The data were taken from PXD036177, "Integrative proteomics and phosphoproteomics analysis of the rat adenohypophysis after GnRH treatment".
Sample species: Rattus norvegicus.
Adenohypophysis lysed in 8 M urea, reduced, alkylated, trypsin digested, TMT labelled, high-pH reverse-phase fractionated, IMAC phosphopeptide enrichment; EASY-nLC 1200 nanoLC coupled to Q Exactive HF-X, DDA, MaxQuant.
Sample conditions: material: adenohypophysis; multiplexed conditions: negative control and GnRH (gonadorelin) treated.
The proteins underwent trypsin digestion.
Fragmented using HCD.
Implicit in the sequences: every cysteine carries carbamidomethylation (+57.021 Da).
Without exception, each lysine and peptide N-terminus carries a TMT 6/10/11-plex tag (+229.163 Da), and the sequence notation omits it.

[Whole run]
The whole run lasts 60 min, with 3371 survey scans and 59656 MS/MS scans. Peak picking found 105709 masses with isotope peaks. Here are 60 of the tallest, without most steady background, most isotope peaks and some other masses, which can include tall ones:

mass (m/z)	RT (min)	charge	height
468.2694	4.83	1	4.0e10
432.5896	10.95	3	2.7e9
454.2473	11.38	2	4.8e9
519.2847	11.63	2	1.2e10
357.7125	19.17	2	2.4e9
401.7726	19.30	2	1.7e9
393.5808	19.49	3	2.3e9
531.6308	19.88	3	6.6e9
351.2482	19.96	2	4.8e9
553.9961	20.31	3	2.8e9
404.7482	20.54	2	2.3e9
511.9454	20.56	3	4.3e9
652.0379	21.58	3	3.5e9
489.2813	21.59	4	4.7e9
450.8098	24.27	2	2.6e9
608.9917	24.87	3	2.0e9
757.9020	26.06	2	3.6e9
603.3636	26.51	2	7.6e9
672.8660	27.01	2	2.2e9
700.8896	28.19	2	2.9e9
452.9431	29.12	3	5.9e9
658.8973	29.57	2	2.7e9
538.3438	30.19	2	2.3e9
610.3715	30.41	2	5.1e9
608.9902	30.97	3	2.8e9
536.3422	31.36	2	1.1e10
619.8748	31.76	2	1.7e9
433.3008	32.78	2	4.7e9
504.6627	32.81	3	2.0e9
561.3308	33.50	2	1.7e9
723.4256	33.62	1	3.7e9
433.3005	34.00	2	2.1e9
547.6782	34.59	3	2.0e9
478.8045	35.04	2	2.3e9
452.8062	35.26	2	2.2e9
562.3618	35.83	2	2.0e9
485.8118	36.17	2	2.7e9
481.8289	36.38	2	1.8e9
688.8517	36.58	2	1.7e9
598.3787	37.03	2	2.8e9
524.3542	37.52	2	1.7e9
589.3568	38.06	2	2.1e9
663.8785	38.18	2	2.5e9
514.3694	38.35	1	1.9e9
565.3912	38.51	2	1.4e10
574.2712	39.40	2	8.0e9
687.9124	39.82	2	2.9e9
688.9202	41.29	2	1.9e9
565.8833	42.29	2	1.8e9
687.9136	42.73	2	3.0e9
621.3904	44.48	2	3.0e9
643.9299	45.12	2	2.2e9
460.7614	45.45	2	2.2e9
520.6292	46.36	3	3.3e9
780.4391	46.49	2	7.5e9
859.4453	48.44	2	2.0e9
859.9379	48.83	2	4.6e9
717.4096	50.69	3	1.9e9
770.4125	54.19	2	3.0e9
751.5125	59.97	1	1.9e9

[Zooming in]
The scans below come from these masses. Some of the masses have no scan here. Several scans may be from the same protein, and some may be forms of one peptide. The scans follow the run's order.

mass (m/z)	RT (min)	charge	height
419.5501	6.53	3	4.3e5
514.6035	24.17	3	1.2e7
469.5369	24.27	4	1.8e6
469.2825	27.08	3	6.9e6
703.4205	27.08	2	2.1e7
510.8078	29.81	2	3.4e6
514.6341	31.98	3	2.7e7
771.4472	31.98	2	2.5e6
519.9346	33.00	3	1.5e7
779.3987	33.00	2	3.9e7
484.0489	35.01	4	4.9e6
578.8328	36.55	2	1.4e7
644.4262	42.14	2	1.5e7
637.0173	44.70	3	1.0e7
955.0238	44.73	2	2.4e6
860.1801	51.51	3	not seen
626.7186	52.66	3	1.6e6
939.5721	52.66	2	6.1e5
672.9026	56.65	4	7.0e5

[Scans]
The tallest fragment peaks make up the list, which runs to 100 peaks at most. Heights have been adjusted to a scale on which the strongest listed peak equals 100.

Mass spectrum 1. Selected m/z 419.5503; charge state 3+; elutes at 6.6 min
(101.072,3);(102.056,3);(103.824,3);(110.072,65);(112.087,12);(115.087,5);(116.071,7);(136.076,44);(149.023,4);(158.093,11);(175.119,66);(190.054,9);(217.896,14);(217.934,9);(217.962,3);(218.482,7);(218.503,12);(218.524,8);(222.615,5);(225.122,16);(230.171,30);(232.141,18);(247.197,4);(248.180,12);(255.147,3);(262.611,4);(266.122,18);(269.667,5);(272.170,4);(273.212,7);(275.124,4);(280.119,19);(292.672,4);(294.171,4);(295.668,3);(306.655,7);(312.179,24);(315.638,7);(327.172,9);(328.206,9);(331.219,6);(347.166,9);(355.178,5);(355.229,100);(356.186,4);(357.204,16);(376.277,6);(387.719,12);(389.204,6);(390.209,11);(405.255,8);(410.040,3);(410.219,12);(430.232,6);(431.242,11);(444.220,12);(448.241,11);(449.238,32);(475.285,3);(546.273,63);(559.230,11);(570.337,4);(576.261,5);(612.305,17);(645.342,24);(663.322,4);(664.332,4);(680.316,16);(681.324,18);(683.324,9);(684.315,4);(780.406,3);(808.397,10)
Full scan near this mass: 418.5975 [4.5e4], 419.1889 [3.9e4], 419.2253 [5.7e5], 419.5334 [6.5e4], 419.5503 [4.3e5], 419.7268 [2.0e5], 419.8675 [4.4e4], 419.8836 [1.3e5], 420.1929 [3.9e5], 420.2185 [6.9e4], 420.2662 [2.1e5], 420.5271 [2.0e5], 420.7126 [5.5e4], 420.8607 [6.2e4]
Assigned peaks: y1 = 175.119, immonium H = 110.072, b3 = 546.273, immonium Y = 136.076, y3 = 449.238, cleaved tag = 230.171, b4 = 645.342, y2 = 312.179, y4 = 612.305, y3^2+ = 225.122, immonium R-NH3 = 112.087, b2 = 431.242, y1-NH3 = 158.093, b5 = 808.397, y4^2+ = 306.655, y2-H2O = 294.171, y5^2+ = 356.186, internal HH = 275.124, a5 = 780.406
Best hit: NSDVYHHR 0.99
Protein: Mitochondrial import receptor subunit TOM70 (Tomm70, Q75Q39)

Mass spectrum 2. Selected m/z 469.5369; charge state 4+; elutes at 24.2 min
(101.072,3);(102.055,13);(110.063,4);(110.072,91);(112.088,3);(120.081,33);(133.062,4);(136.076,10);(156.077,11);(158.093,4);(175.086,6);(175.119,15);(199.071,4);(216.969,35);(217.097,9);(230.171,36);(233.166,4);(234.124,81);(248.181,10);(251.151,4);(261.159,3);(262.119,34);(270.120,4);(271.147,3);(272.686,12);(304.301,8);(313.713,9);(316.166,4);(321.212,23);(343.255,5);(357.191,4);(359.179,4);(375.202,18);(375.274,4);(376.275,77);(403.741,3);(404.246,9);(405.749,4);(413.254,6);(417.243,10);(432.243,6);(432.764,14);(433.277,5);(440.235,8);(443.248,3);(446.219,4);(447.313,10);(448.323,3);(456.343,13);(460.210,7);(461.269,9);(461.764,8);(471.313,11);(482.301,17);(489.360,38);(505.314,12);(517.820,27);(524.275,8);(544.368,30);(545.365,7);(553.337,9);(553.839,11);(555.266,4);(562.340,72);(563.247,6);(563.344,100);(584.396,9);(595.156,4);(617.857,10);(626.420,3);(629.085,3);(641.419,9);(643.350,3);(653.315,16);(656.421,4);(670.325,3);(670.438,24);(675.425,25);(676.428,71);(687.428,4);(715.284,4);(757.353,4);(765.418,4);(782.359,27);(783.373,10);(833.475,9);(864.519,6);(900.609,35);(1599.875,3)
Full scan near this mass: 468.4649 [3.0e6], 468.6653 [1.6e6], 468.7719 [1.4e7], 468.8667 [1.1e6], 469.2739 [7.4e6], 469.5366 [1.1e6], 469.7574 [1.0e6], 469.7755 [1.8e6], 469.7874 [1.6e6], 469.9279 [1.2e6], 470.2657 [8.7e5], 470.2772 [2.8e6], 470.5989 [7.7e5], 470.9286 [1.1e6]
Assigned peaks: y1 = 376.275, cleaved tag = 230.171, y3 = 544.368, b9^2+ = 517.820, y4^2+ = 321.212, b8^2+ = 482.301, b7^2+ = 432.764, immonium E = 102.055, y3^2+ = 272.686, b10^2+ iso1 = 553.839, b11^2+ = 617.857, y2 = 447.313, b10^2+ = 553.337, y4 = 641.419, b7 = 864.519, immonium R-NH3 = 112.088
Best hit: RPAAPAAVAAEPPAK 0.99
Protein: INSM transcriptional repressor 1 (Insm1, A0A8I6GJX9)

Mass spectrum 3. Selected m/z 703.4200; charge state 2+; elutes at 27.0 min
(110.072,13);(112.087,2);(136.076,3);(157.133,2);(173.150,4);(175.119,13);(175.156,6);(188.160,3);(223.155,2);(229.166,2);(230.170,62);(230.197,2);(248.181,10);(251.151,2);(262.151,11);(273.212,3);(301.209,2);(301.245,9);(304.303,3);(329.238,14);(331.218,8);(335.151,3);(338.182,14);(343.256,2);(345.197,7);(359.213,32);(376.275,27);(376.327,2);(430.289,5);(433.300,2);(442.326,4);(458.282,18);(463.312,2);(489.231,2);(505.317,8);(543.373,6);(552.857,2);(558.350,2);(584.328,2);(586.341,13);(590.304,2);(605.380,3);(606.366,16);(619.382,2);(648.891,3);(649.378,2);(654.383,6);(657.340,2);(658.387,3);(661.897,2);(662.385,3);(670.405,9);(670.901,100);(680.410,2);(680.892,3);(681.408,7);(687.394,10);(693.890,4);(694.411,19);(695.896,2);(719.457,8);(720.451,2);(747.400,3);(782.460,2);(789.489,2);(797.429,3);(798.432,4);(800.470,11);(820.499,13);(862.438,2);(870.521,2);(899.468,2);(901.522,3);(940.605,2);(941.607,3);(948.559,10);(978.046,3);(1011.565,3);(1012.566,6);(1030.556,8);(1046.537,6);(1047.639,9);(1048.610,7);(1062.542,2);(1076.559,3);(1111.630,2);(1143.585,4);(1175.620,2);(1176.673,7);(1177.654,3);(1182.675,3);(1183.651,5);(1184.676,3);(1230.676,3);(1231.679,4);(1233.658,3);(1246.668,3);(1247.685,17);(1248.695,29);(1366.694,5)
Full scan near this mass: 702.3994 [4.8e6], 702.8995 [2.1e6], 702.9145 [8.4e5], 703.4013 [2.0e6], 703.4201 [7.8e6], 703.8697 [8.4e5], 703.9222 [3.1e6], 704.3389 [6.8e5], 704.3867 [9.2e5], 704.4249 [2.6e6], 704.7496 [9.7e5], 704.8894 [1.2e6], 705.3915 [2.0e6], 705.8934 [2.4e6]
Assigned peaks: cleaved tag = 230.170, b1 = 359.213, y1 = 376.275, precursor-H2O^2+ = 694.411, b2 = 458.282, y3 = 606.366, b3 = 586.341, y5 = 820.499, b5 = 800.470, b4 = 687.394, y6 = 948.559, y7 = 1047.639, a1 = 331.218, b7 = 1030.556, y4 = 719.457, y2 = 505.317, b7-H2O = 1012.566, a2 = 430.289, b6 = 901.522, a3 = 558.350, b5-H2O = 782.460
Best hit: EVQTITEK 0.99
Protein: Vacuolar protein sorting 13 homolog C (Vps13c, A0A8I5ZMR7)

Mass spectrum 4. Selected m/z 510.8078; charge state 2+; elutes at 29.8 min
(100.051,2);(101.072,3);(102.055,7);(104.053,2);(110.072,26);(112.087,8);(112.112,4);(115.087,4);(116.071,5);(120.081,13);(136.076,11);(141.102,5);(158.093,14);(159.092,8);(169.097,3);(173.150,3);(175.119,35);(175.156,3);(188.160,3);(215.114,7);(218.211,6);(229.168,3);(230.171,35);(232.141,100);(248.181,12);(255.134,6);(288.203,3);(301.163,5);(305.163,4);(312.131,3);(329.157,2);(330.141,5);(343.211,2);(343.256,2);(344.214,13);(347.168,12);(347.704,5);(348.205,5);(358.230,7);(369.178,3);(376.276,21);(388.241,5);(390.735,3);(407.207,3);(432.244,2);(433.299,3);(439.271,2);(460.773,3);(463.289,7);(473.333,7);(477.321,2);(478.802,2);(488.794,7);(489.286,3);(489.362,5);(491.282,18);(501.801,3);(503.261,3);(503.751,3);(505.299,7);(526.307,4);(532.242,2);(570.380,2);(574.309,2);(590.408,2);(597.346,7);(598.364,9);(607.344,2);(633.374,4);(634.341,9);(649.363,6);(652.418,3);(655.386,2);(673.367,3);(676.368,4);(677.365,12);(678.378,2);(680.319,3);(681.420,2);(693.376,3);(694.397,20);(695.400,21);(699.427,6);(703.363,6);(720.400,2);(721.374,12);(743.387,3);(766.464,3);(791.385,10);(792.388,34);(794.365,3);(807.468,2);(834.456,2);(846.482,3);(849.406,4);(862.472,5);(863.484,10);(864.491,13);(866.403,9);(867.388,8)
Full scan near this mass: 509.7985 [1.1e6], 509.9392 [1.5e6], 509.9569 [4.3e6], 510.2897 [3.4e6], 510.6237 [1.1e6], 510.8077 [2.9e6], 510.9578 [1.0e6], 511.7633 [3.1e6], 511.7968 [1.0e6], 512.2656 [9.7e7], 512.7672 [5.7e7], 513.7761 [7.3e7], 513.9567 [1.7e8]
Assigned peaks: y1 = 175.119, cleaved tag = 230.171, y1-NH3 = 158.093, immonium F = 120.081, immonium R-NH3 = 112.087, b5 = 699.427, b2 = 388.241, y5 = 633.374, y2-NH3 = 305.163, precursor-H2O^2+ = 501.801, b5-H2O = 681.420
Best hit: GTPLTFR 0.90
Protein: Ring finger protein 130 (AABR07029581.1, A0ABK0LZS5)

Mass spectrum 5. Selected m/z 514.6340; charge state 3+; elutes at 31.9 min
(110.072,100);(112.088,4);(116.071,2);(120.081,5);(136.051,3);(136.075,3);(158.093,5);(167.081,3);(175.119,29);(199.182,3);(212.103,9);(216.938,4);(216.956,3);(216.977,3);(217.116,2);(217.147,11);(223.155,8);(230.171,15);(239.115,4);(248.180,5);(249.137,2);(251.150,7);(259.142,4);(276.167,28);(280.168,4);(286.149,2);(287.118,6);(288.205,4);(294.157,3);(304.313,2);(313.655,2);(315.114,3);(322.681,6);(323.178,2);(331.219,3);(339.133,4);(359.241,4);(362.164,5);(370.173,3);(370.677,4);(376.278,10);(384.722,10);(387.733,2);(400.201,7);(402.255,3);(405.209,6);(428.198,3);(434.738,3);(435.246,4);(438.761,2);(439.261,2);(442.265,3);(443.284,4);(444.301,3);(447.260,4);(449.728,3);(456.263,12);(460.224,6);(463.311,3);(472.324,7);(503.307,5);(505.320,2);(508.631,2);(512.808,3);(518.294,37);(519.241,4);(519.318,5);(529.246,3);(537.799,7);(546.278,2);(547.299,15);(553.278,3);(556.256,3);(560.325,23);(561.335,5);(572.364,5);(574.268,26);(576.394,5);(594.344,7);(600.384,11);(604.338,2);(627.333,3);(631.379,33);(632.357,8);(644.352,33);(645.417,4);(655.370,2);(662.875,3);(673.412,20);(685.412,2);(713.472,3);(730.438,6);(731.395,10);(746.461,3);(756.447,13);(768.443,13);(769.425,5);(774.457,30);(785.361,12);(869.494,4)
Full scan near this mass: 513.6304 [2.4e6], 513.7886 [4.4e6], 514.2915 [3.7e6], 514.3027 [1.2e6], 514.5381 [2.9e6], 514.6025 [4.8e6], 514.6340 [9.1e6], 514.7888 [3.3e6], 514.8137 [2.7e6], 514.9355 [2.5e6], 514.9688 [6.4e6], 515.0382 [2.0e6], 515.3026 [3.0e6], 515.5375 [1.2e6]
Assigned peaks: immonium H = 110.072, y4 = 518.294, y5 = 631.379, b6 = 774.457, y1 = 175.119, y2 = 276.167, b4 = 560.325, b5 = 673.412, cleaved tag = 230.171, y6 = 768.443, b6-H2O = 756.447, b7^2+ = 456.263, y6^2+ = 384.722, internal HI-CO = 223.155, internal HI = 251.150, y3 = 405.209, b3 = 503.307, y1-NH3 = 158.093, internal TH = 239.115, b7-H2O^2+ = 447.260, a5 = 645.417, y2-NH3 = 259.142, y7^2+ = 435.246, immonium R-NH3 = 112.088, b8^2+ = 512.808, a6 = 746.461, b2 = 402.255, b1 = 331.219, precursor-H2O^3+ = 508.631
Best hit: TATGLTHIIETR 0.99
Protein: Vacuolar protein sorting 13 homolog C (Vps13c, A0A8I5ZMR7)

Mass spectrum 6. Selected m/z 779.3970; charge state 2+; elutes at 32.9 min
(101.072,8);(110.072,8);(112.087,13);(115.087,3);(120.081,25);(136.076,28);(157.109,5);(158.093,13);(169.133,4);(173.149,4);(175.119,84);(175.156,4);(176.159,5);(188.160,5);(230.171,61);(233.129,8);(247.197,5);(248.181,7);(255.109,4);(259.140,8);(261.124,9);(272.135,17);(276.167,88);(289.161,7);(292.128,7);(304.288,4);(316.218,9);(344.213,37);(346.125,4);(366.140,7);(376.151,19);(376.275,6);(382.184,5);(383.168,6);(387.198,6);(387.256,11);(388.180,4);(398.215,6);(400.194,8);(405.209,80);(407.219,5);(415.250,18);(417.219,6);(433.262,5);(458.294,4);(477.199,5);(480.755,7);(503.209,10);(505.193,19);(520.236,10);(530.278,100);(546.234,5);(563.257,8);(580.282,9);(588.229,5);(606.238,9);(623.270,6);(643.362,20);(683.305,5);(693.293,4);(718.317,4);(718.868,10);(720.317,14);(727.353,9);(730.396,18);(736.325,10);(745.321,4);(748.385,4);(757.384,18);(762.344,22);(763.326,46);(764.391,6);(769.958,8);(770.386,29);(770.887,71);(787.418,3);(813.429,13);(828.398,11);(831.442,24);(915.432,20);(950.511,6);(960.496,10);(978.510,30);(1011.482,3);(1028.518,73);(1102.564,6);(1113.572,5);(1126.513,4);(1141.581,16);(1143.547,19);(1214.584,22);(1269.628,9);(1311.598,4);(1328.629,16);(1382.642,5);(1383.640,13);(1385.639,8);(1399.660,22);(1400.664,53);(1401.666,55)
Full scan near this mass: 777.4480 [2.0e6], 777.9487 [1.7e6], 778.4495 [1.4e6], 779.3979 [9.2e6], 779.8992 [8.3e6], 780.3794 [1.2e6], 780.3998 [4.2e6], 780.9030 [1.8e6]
Assigned peaks: b3 = 530.278, y1 = 175.119, y8 = 1028.518, precursor-NH3^2+ = 770.887, cleaved tag = 230.171, b1 = 344.213, b7 = 978.510, precursor-H2O^2+ = 770.386, immonium Y = 136.076, immonium F = 120.081, b6 = 831.442, y10 = 1214.584, y7 = 915.432, b4 = 643.362, y9 = 1143.547, b5 = 730.396, b2 = 415.250, y2-NH3 = 272.135, b8 = 1141.581, b6-H2O = 813.429, immonium R-NH3 = 112.087, y1-NH3 = 158.093, a2 = 387.256, y6 = 828.398, b7-H2O = 960.496, a1 = 316.218, b9 = 1269.628, y4 = 580.282, y5 = 727.353, y3-NH3 = 400.194, y4-NH3 = 563.257, immonium Q = 101.072, internal YQ = 292.128, y2 = 289.161, a7 = 950.511, y3 = 417.219, y1-H2O = 157.109, a8 = 1113.572, y9-NH3 = 1126.513, y8-NH3 = 1011.482
Best hit: NADLSTFYQNR 0.99
Protein: Mitochondrial import receptor subunit TOM70 (Tomm70, Q75Q39)

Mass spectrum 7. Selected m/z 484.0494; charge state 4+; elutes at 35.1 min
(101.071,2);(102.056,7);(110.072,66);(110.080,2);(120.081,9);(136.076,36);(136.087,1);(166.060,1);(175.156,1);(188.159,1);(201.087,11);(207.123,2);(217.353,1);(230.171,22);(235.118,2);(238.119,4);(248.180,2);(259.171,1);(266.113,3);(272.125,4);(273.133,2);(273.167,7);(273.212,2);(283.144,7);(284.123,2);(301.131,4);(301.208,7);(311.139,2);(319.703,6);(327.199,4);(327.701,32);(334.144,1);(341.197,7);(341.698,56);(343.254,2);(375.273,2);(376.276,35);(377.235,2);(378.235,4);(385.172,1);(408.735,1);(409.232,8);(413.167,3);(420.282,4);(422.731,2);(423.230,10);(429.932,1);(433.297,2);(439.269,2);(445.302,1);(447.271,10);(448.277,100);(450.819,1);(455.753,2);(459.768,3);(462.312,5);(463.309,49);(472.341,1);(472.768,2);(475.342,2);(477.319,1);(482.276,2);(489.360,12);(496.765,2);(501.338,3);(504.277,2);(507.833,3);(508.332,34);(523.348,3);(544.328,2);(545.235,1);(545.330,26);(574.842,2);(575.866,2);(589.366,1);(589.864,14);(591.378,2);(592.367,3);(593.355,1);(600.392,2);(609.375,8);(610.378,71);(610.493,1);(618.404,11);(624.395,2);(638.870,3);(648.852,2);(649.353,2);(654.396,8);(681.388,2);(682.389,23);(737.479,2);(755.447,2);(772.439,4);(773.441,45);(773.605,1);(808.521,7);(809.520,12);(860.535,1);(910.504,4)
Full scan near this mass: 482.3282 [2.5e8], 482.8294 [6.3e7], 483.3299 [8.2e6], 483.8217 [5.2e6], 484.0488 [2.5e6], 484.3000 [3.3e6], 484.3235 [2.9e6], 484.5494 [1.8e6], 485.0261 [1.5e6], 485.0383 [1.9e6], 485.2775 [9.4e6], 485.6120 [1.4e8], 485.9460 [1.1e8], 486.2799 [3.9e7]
Assigned peaks: immonium H = 110.072, immonium Y = 136.076, y1 = 376.276, b5^2+ = 508.332, cleaved tag = 230.171, b6^2+ = 589.864, y2 = 489.360, y3 = 618.404, immonium E = 102.056, y4^2+ = 378.235, y5^2+ = 459.768, b8^3+ = 482.276, y3-H2O = 600.392, b7^3+ = 439.269, b4^2+ = 450.819
Best hit: KISLDYHEIK 0.98
Protein: Vacuolar protein sorting 13 homolog C (Vps13c, A0A8I5ZMR7)

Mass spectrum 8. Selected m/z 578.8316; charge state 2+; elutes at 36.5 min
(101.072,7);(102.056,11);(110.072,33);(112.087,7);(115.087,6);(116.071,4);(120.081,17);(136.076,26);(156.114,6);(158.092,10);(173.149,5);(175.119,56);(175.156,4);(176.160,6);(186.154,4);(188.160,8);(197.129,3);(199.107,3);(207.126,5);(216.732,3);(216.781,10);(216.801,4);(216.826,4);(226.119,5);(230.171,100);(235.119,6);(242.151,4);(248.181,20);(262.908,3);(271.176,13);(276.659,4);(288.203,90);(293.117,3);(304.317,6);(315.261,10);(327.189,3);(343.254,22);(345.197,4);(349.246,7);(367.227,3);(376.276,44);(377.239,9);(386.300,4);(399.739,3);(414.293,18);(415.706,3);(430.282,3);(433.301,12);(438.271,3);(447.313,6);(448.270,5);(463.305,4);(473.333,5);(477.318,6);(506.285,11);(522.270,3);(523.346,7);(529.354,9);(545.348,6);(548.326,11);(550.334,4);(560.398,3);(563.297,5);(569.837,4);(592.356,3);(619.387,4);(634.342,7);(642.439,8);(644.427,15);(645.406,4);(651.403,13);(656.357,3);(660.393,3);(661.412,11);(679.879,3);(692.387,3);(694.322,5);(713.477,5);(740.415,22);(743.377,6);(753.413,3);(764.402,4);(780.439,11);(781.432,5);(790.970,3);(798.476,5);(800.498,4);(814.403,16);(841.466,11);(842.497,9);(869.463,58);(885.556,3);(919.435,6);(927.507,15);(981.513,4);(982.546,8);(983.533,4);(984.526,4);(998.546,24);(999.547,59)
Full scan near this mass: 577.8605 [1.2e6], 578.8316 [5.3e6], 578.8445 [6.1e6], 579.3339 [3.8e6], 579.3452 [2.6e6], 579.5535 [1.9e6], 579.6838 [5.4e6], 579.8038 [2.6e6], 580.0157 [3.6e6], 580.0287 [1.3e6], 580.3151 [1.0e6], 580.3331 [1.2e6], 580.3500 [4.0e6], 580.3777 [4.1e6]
Assigned peaks: cleaved tag = 230.171, y2 = 288.203, b5 = 869.463, y1 = 175.119, immonium Y = 136.076, b4 = 740.415, b1 = 343.254, b2 = 414.293, y6 = 814.403, y2-NH3 = 271.176, immonium E = 102.056, a5 = 841.466, a1 = 315.261, y1-NH3 = 158.092, b6 = 982.546, immonium R-NH3 = 112.087, y5 = 743.377, a2 = 386.300
Best hit: LAYYEIR 0.90
Protein: Vacuolar protein sorting 13 homolog C (Vps13c, A0A8I5ZMR7)

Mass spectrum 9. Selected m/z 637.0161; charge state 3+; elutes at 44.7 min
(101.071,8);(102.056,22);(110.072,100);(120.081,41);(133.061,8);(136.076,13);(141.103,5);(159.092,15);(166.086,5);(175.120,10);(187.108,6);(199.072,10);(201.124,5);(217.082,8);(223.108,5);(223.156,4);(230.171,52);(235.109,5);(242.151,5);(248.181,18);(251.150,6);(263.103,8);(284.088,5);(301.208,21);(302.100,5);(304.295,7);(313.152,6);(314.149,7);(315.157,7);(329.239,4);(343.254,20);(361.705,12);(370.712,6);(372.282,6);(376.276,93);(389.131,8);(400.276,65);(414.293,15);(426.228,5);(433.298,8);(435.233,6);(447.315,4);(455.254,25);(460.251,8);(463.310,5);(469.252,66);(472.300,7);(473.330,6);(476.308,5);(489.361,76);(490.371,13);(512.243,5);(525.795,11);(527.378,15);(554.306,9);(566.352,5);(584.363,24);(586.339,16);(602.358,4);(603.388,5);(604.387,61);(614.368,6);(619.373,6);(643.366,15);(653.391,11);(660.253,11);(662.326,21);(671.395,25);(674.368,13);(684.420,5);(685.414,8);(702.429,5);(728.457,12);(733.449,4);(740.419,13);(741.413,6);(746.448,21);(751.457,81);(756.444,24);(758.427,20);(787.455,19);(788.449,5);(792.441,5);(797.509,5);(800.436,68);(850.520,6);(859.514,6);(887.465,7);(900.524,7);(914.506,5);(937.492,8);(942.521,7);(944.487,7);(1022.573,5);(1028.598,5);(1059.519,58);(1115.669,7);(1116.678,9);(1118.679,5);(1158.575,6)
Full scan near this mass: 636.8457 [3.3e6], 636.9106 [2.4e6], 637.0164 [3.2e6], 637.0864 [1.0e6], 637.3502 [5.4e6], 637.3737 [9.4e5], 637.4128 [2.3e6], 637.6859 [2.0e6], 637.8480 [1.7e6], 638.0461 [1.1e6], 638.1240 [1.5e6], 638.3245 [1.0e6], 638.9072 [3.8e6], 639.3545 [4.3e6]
Assigned peaks: y1 = 376.276, y4 = 751.457, y2 = 489.361, b2 = 400.276, y3 = 604.387, b9 = 1059.519, cleaved tag = 230.171, immonium F = 120.081, b5 = 671.395, b4 = 584.363, immonium E = 102.056, b1 = 301.208, b6 = 758.427, b6-H2O = 740.419, internal SEGD = 389.131, b7 = 887.465, b8 = 944.487, y5 = 850.520, b10 = 1158.575, a2 = 372.282, internal EGD-H2O = 284.088, internal EGD = 302.100, y7 = 1022.573, b4-H2O = 566.352, y4-H2O = 733.449
Best hit: AVPSSSEGDVFDLK 0.99
Protein: Vacuolar protein sorting 13 homolog C (Vps13c, A0A8I5ZMR7)

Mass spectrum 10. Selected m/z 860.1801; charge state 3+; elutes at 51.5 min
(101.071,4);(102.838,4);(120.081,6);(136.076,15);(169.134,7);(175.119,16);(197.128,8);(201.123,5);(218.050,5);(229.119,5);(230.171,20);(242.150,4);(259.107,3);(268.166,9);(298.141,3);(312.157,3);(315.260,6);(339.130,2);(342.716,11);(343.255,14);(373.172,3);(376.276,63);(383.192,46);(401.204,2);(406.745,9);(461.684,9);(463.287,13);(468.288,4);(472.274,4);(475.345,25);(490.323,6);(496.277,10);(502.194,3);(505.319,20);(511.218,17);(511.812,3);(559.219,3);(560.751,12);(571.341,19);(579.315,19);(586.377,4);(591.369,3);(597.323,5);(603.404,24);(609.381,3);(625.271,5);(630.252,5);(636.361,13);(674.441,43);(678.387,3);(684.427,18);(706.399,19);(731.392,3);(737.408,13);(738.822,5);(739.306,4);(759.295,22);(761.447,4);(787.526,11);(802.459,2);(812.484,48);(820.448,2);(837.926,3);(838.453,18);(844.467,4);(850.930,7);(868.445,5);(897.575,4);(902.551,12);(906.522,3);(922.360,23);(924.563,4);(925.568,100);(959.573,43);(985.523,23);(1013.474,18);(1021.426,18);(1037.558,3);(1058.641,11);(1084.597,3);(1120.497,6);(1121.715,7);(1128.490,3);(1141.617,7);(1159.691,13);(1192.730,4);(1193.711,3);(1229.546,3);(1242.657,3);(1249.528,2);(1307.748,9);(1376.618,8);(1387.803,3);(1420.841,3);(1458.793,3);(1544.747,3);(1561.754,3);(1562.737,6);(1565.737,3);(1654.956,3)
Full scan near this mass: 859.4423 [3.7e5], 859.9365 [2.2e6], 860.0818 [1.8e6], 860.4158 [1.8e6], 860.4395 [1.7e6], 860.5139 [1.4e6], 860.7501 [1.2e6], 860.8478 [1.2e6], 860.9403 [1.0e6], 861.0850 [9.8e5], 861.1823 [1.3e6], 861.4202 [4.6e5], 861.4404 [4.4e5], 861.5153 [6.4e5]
Assigned peaks: none
Best hit: unassigned

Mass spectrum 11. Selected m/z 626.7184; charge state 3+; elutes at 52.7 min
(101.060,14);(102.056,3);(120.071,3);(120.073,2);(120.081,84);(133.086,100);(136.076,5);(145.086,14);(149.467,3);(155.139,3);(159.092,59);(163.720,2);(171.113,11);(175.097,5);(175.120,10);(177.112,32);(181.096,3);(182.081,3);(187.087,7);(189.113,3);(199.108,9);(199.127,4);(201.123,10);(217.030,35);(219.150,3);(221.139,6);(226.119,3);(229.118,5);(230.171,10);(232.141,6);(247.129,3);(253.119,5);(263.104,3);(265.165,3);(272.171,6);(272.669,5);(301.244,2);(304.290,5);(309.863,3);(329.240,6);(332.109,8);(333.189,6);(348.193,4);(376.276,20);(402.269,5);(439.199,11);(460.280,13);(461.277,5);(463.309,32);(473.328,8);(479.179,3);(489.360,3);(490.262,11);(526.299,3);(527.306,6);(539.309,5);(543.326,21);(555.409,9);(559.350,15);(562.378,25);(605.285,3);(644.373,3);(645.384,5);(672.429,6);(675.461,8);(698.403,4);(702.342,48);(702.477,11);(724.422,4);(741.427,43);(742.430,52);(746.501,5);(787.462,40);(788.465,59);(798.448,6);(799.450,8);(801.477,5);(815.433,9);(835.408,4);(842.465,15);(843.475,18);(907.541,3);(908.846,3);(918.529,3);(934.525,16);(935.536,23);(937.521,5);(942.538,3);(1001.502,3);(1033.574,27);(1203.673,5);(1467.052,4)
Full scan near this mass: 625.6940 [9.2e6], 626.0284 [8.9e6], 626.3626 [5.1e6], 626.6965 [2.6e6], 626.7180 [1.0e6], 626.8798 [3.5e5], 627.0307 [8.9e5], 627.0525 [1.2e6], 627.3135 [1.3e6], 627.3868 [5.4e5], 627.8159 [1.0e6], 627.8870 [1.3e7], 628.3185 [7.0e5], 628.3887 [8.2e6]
Assigned peaks: immonium F = 120.081, y2 = 463.309, b7 = 1033.574, y3 = 562.378, y1 = 376.276, b4 = 702.477, cleaved tag = 230.171, b3 = 555.409, y4 = 675.461, internal TDD = 332.109, b1 = 329.240, y5 = 746.501, b9 = 1203.673, internal FTDD = 479.179, a1 = 301.244
Best hit: VLLFTDDVALVSK 0.99
Protein: Vacuolar protein sorting 13 homolog C (Vps13c, A0A8I5ZMR7)

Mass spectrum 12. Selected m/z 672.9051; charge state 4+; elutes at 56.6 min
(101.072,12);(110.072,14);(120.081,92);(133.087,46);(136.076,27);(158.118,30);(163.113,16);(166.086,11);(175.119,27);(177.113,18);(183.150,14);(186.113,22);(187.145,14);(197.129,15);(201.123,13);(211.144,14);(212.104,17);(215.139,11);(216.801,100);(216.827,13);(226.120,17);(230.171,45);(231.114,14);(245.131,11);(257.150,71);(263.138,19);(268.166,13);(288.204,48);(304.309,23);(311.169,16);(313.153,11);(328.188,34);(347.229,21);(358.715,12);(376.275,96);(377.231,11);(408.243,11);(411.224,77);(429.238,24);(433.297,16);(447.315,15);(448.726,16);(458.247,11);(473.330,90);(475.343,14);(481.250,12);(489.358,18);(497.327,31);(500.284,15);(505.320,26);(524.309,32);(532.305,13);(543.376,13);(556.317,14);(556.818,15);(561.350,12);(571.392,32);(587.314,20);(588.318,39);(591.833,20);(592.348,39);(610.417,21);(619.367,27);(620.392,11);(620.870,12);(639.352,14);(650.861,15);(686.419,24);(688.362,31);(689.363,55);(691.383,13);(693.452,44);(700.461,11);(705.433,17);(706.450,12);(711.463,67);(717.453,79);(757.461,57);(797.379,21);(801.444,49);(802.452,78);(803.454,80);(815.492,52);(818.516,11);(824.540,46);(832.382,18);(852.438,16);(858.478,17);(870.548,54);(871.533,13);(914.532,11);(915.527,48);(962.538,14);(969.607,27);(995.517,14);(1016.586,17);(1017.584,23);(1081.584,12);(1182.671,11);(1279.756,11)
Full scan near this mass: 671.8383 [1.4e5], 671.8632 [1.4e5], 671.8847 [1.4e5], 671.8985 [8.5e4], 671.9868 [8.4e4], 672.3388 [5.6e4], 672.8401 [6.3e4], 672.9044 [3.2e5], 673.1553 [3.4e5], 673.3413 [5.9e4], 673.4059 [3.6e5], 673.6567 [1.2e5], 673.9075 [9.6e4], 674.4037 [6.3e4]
Assigned peaks: b5 = 711.463, y7 = 757.461, y8 = 870.548, y2 = 288.204, b6 = 824.540, cleaved tag = 230.171, b5-H2O = 693.452, y5 = 571.392, b3 = 497.327, y1 = 175.119, y9 = 969.607, y6 = 686.419, b4 = 610.417, immonium Q = 101.072, y12 = 1279.756
Best hit: APVITIPQSSVSPNVVIADLGLIR 0.99
Protein: Vacuolar protein sorting 13 homolog C (Vps13c, A0A8I5ZMR7)

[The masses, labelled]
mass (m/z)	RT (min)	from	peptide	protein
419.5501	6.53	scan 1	NSDVYHHR	Tomm70
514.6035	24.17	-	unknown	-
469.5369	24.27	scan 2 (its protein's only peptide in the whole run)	RPAAPAAVAAEPPAK	Insm1 (rests on one peptide)
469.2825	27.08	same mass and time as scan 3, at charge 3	EVQTITEK	Vps13c
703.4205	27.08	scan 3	EVQTITEK	Vps13c
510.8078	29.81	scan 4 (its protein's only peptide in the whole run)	GTPLTFR	Ring finger protein 130 (A0ABK0LZS5) (rests on one peptide)
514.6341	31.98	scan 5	TATGLTHIIETR	Vps13c
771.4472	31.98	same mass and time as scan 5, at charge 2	TATGLTHIIETR	Vps13c
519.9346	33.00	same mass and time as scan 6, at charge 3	NADLSTFYQNR	Tomm70
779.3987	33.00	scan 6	NADLSTFYQNR	Tomm70
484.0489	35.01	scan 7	KISLDYHEIK	Vps13c
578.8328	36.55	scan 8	LAYYEIR	Vps13c
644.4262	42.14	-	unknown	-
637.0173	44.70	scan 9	AVPSSSEGDVFDLK	Vps13c
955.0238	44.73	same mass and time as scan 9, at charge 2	AVPSSSEGDVFDLK	Vps13c
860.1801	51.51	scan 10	unknown	-
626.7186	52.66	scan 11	VLLFTDDVALVSK	Vps13c
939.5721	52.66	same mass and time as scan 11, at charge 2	VLLFTDDVALVSK	Vps13c
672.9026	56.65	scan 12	APVITIPQSSVSPNVVIADLGLIR	Vps13c

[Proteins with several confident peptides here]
- Scans 1 and 6: 2 peptides of Mitochondrial import receptor subunit TOM70 (Tomm70, Q75Q39). These scans cover residues 151-161 and 402-409 of its 610 residues.
- Scans 3, 5, 7, 8, 9, 11 and 12: 7 peptides of Vacuolar protein sorting 13 homolog C (Vps13c, A0A8I5ZMR7). These scans cover residues 650-661, 937-946, 1031-1038, 1561-1574, 1736-1759, 3033-3045 and 3354-3360 of its 3718 residues.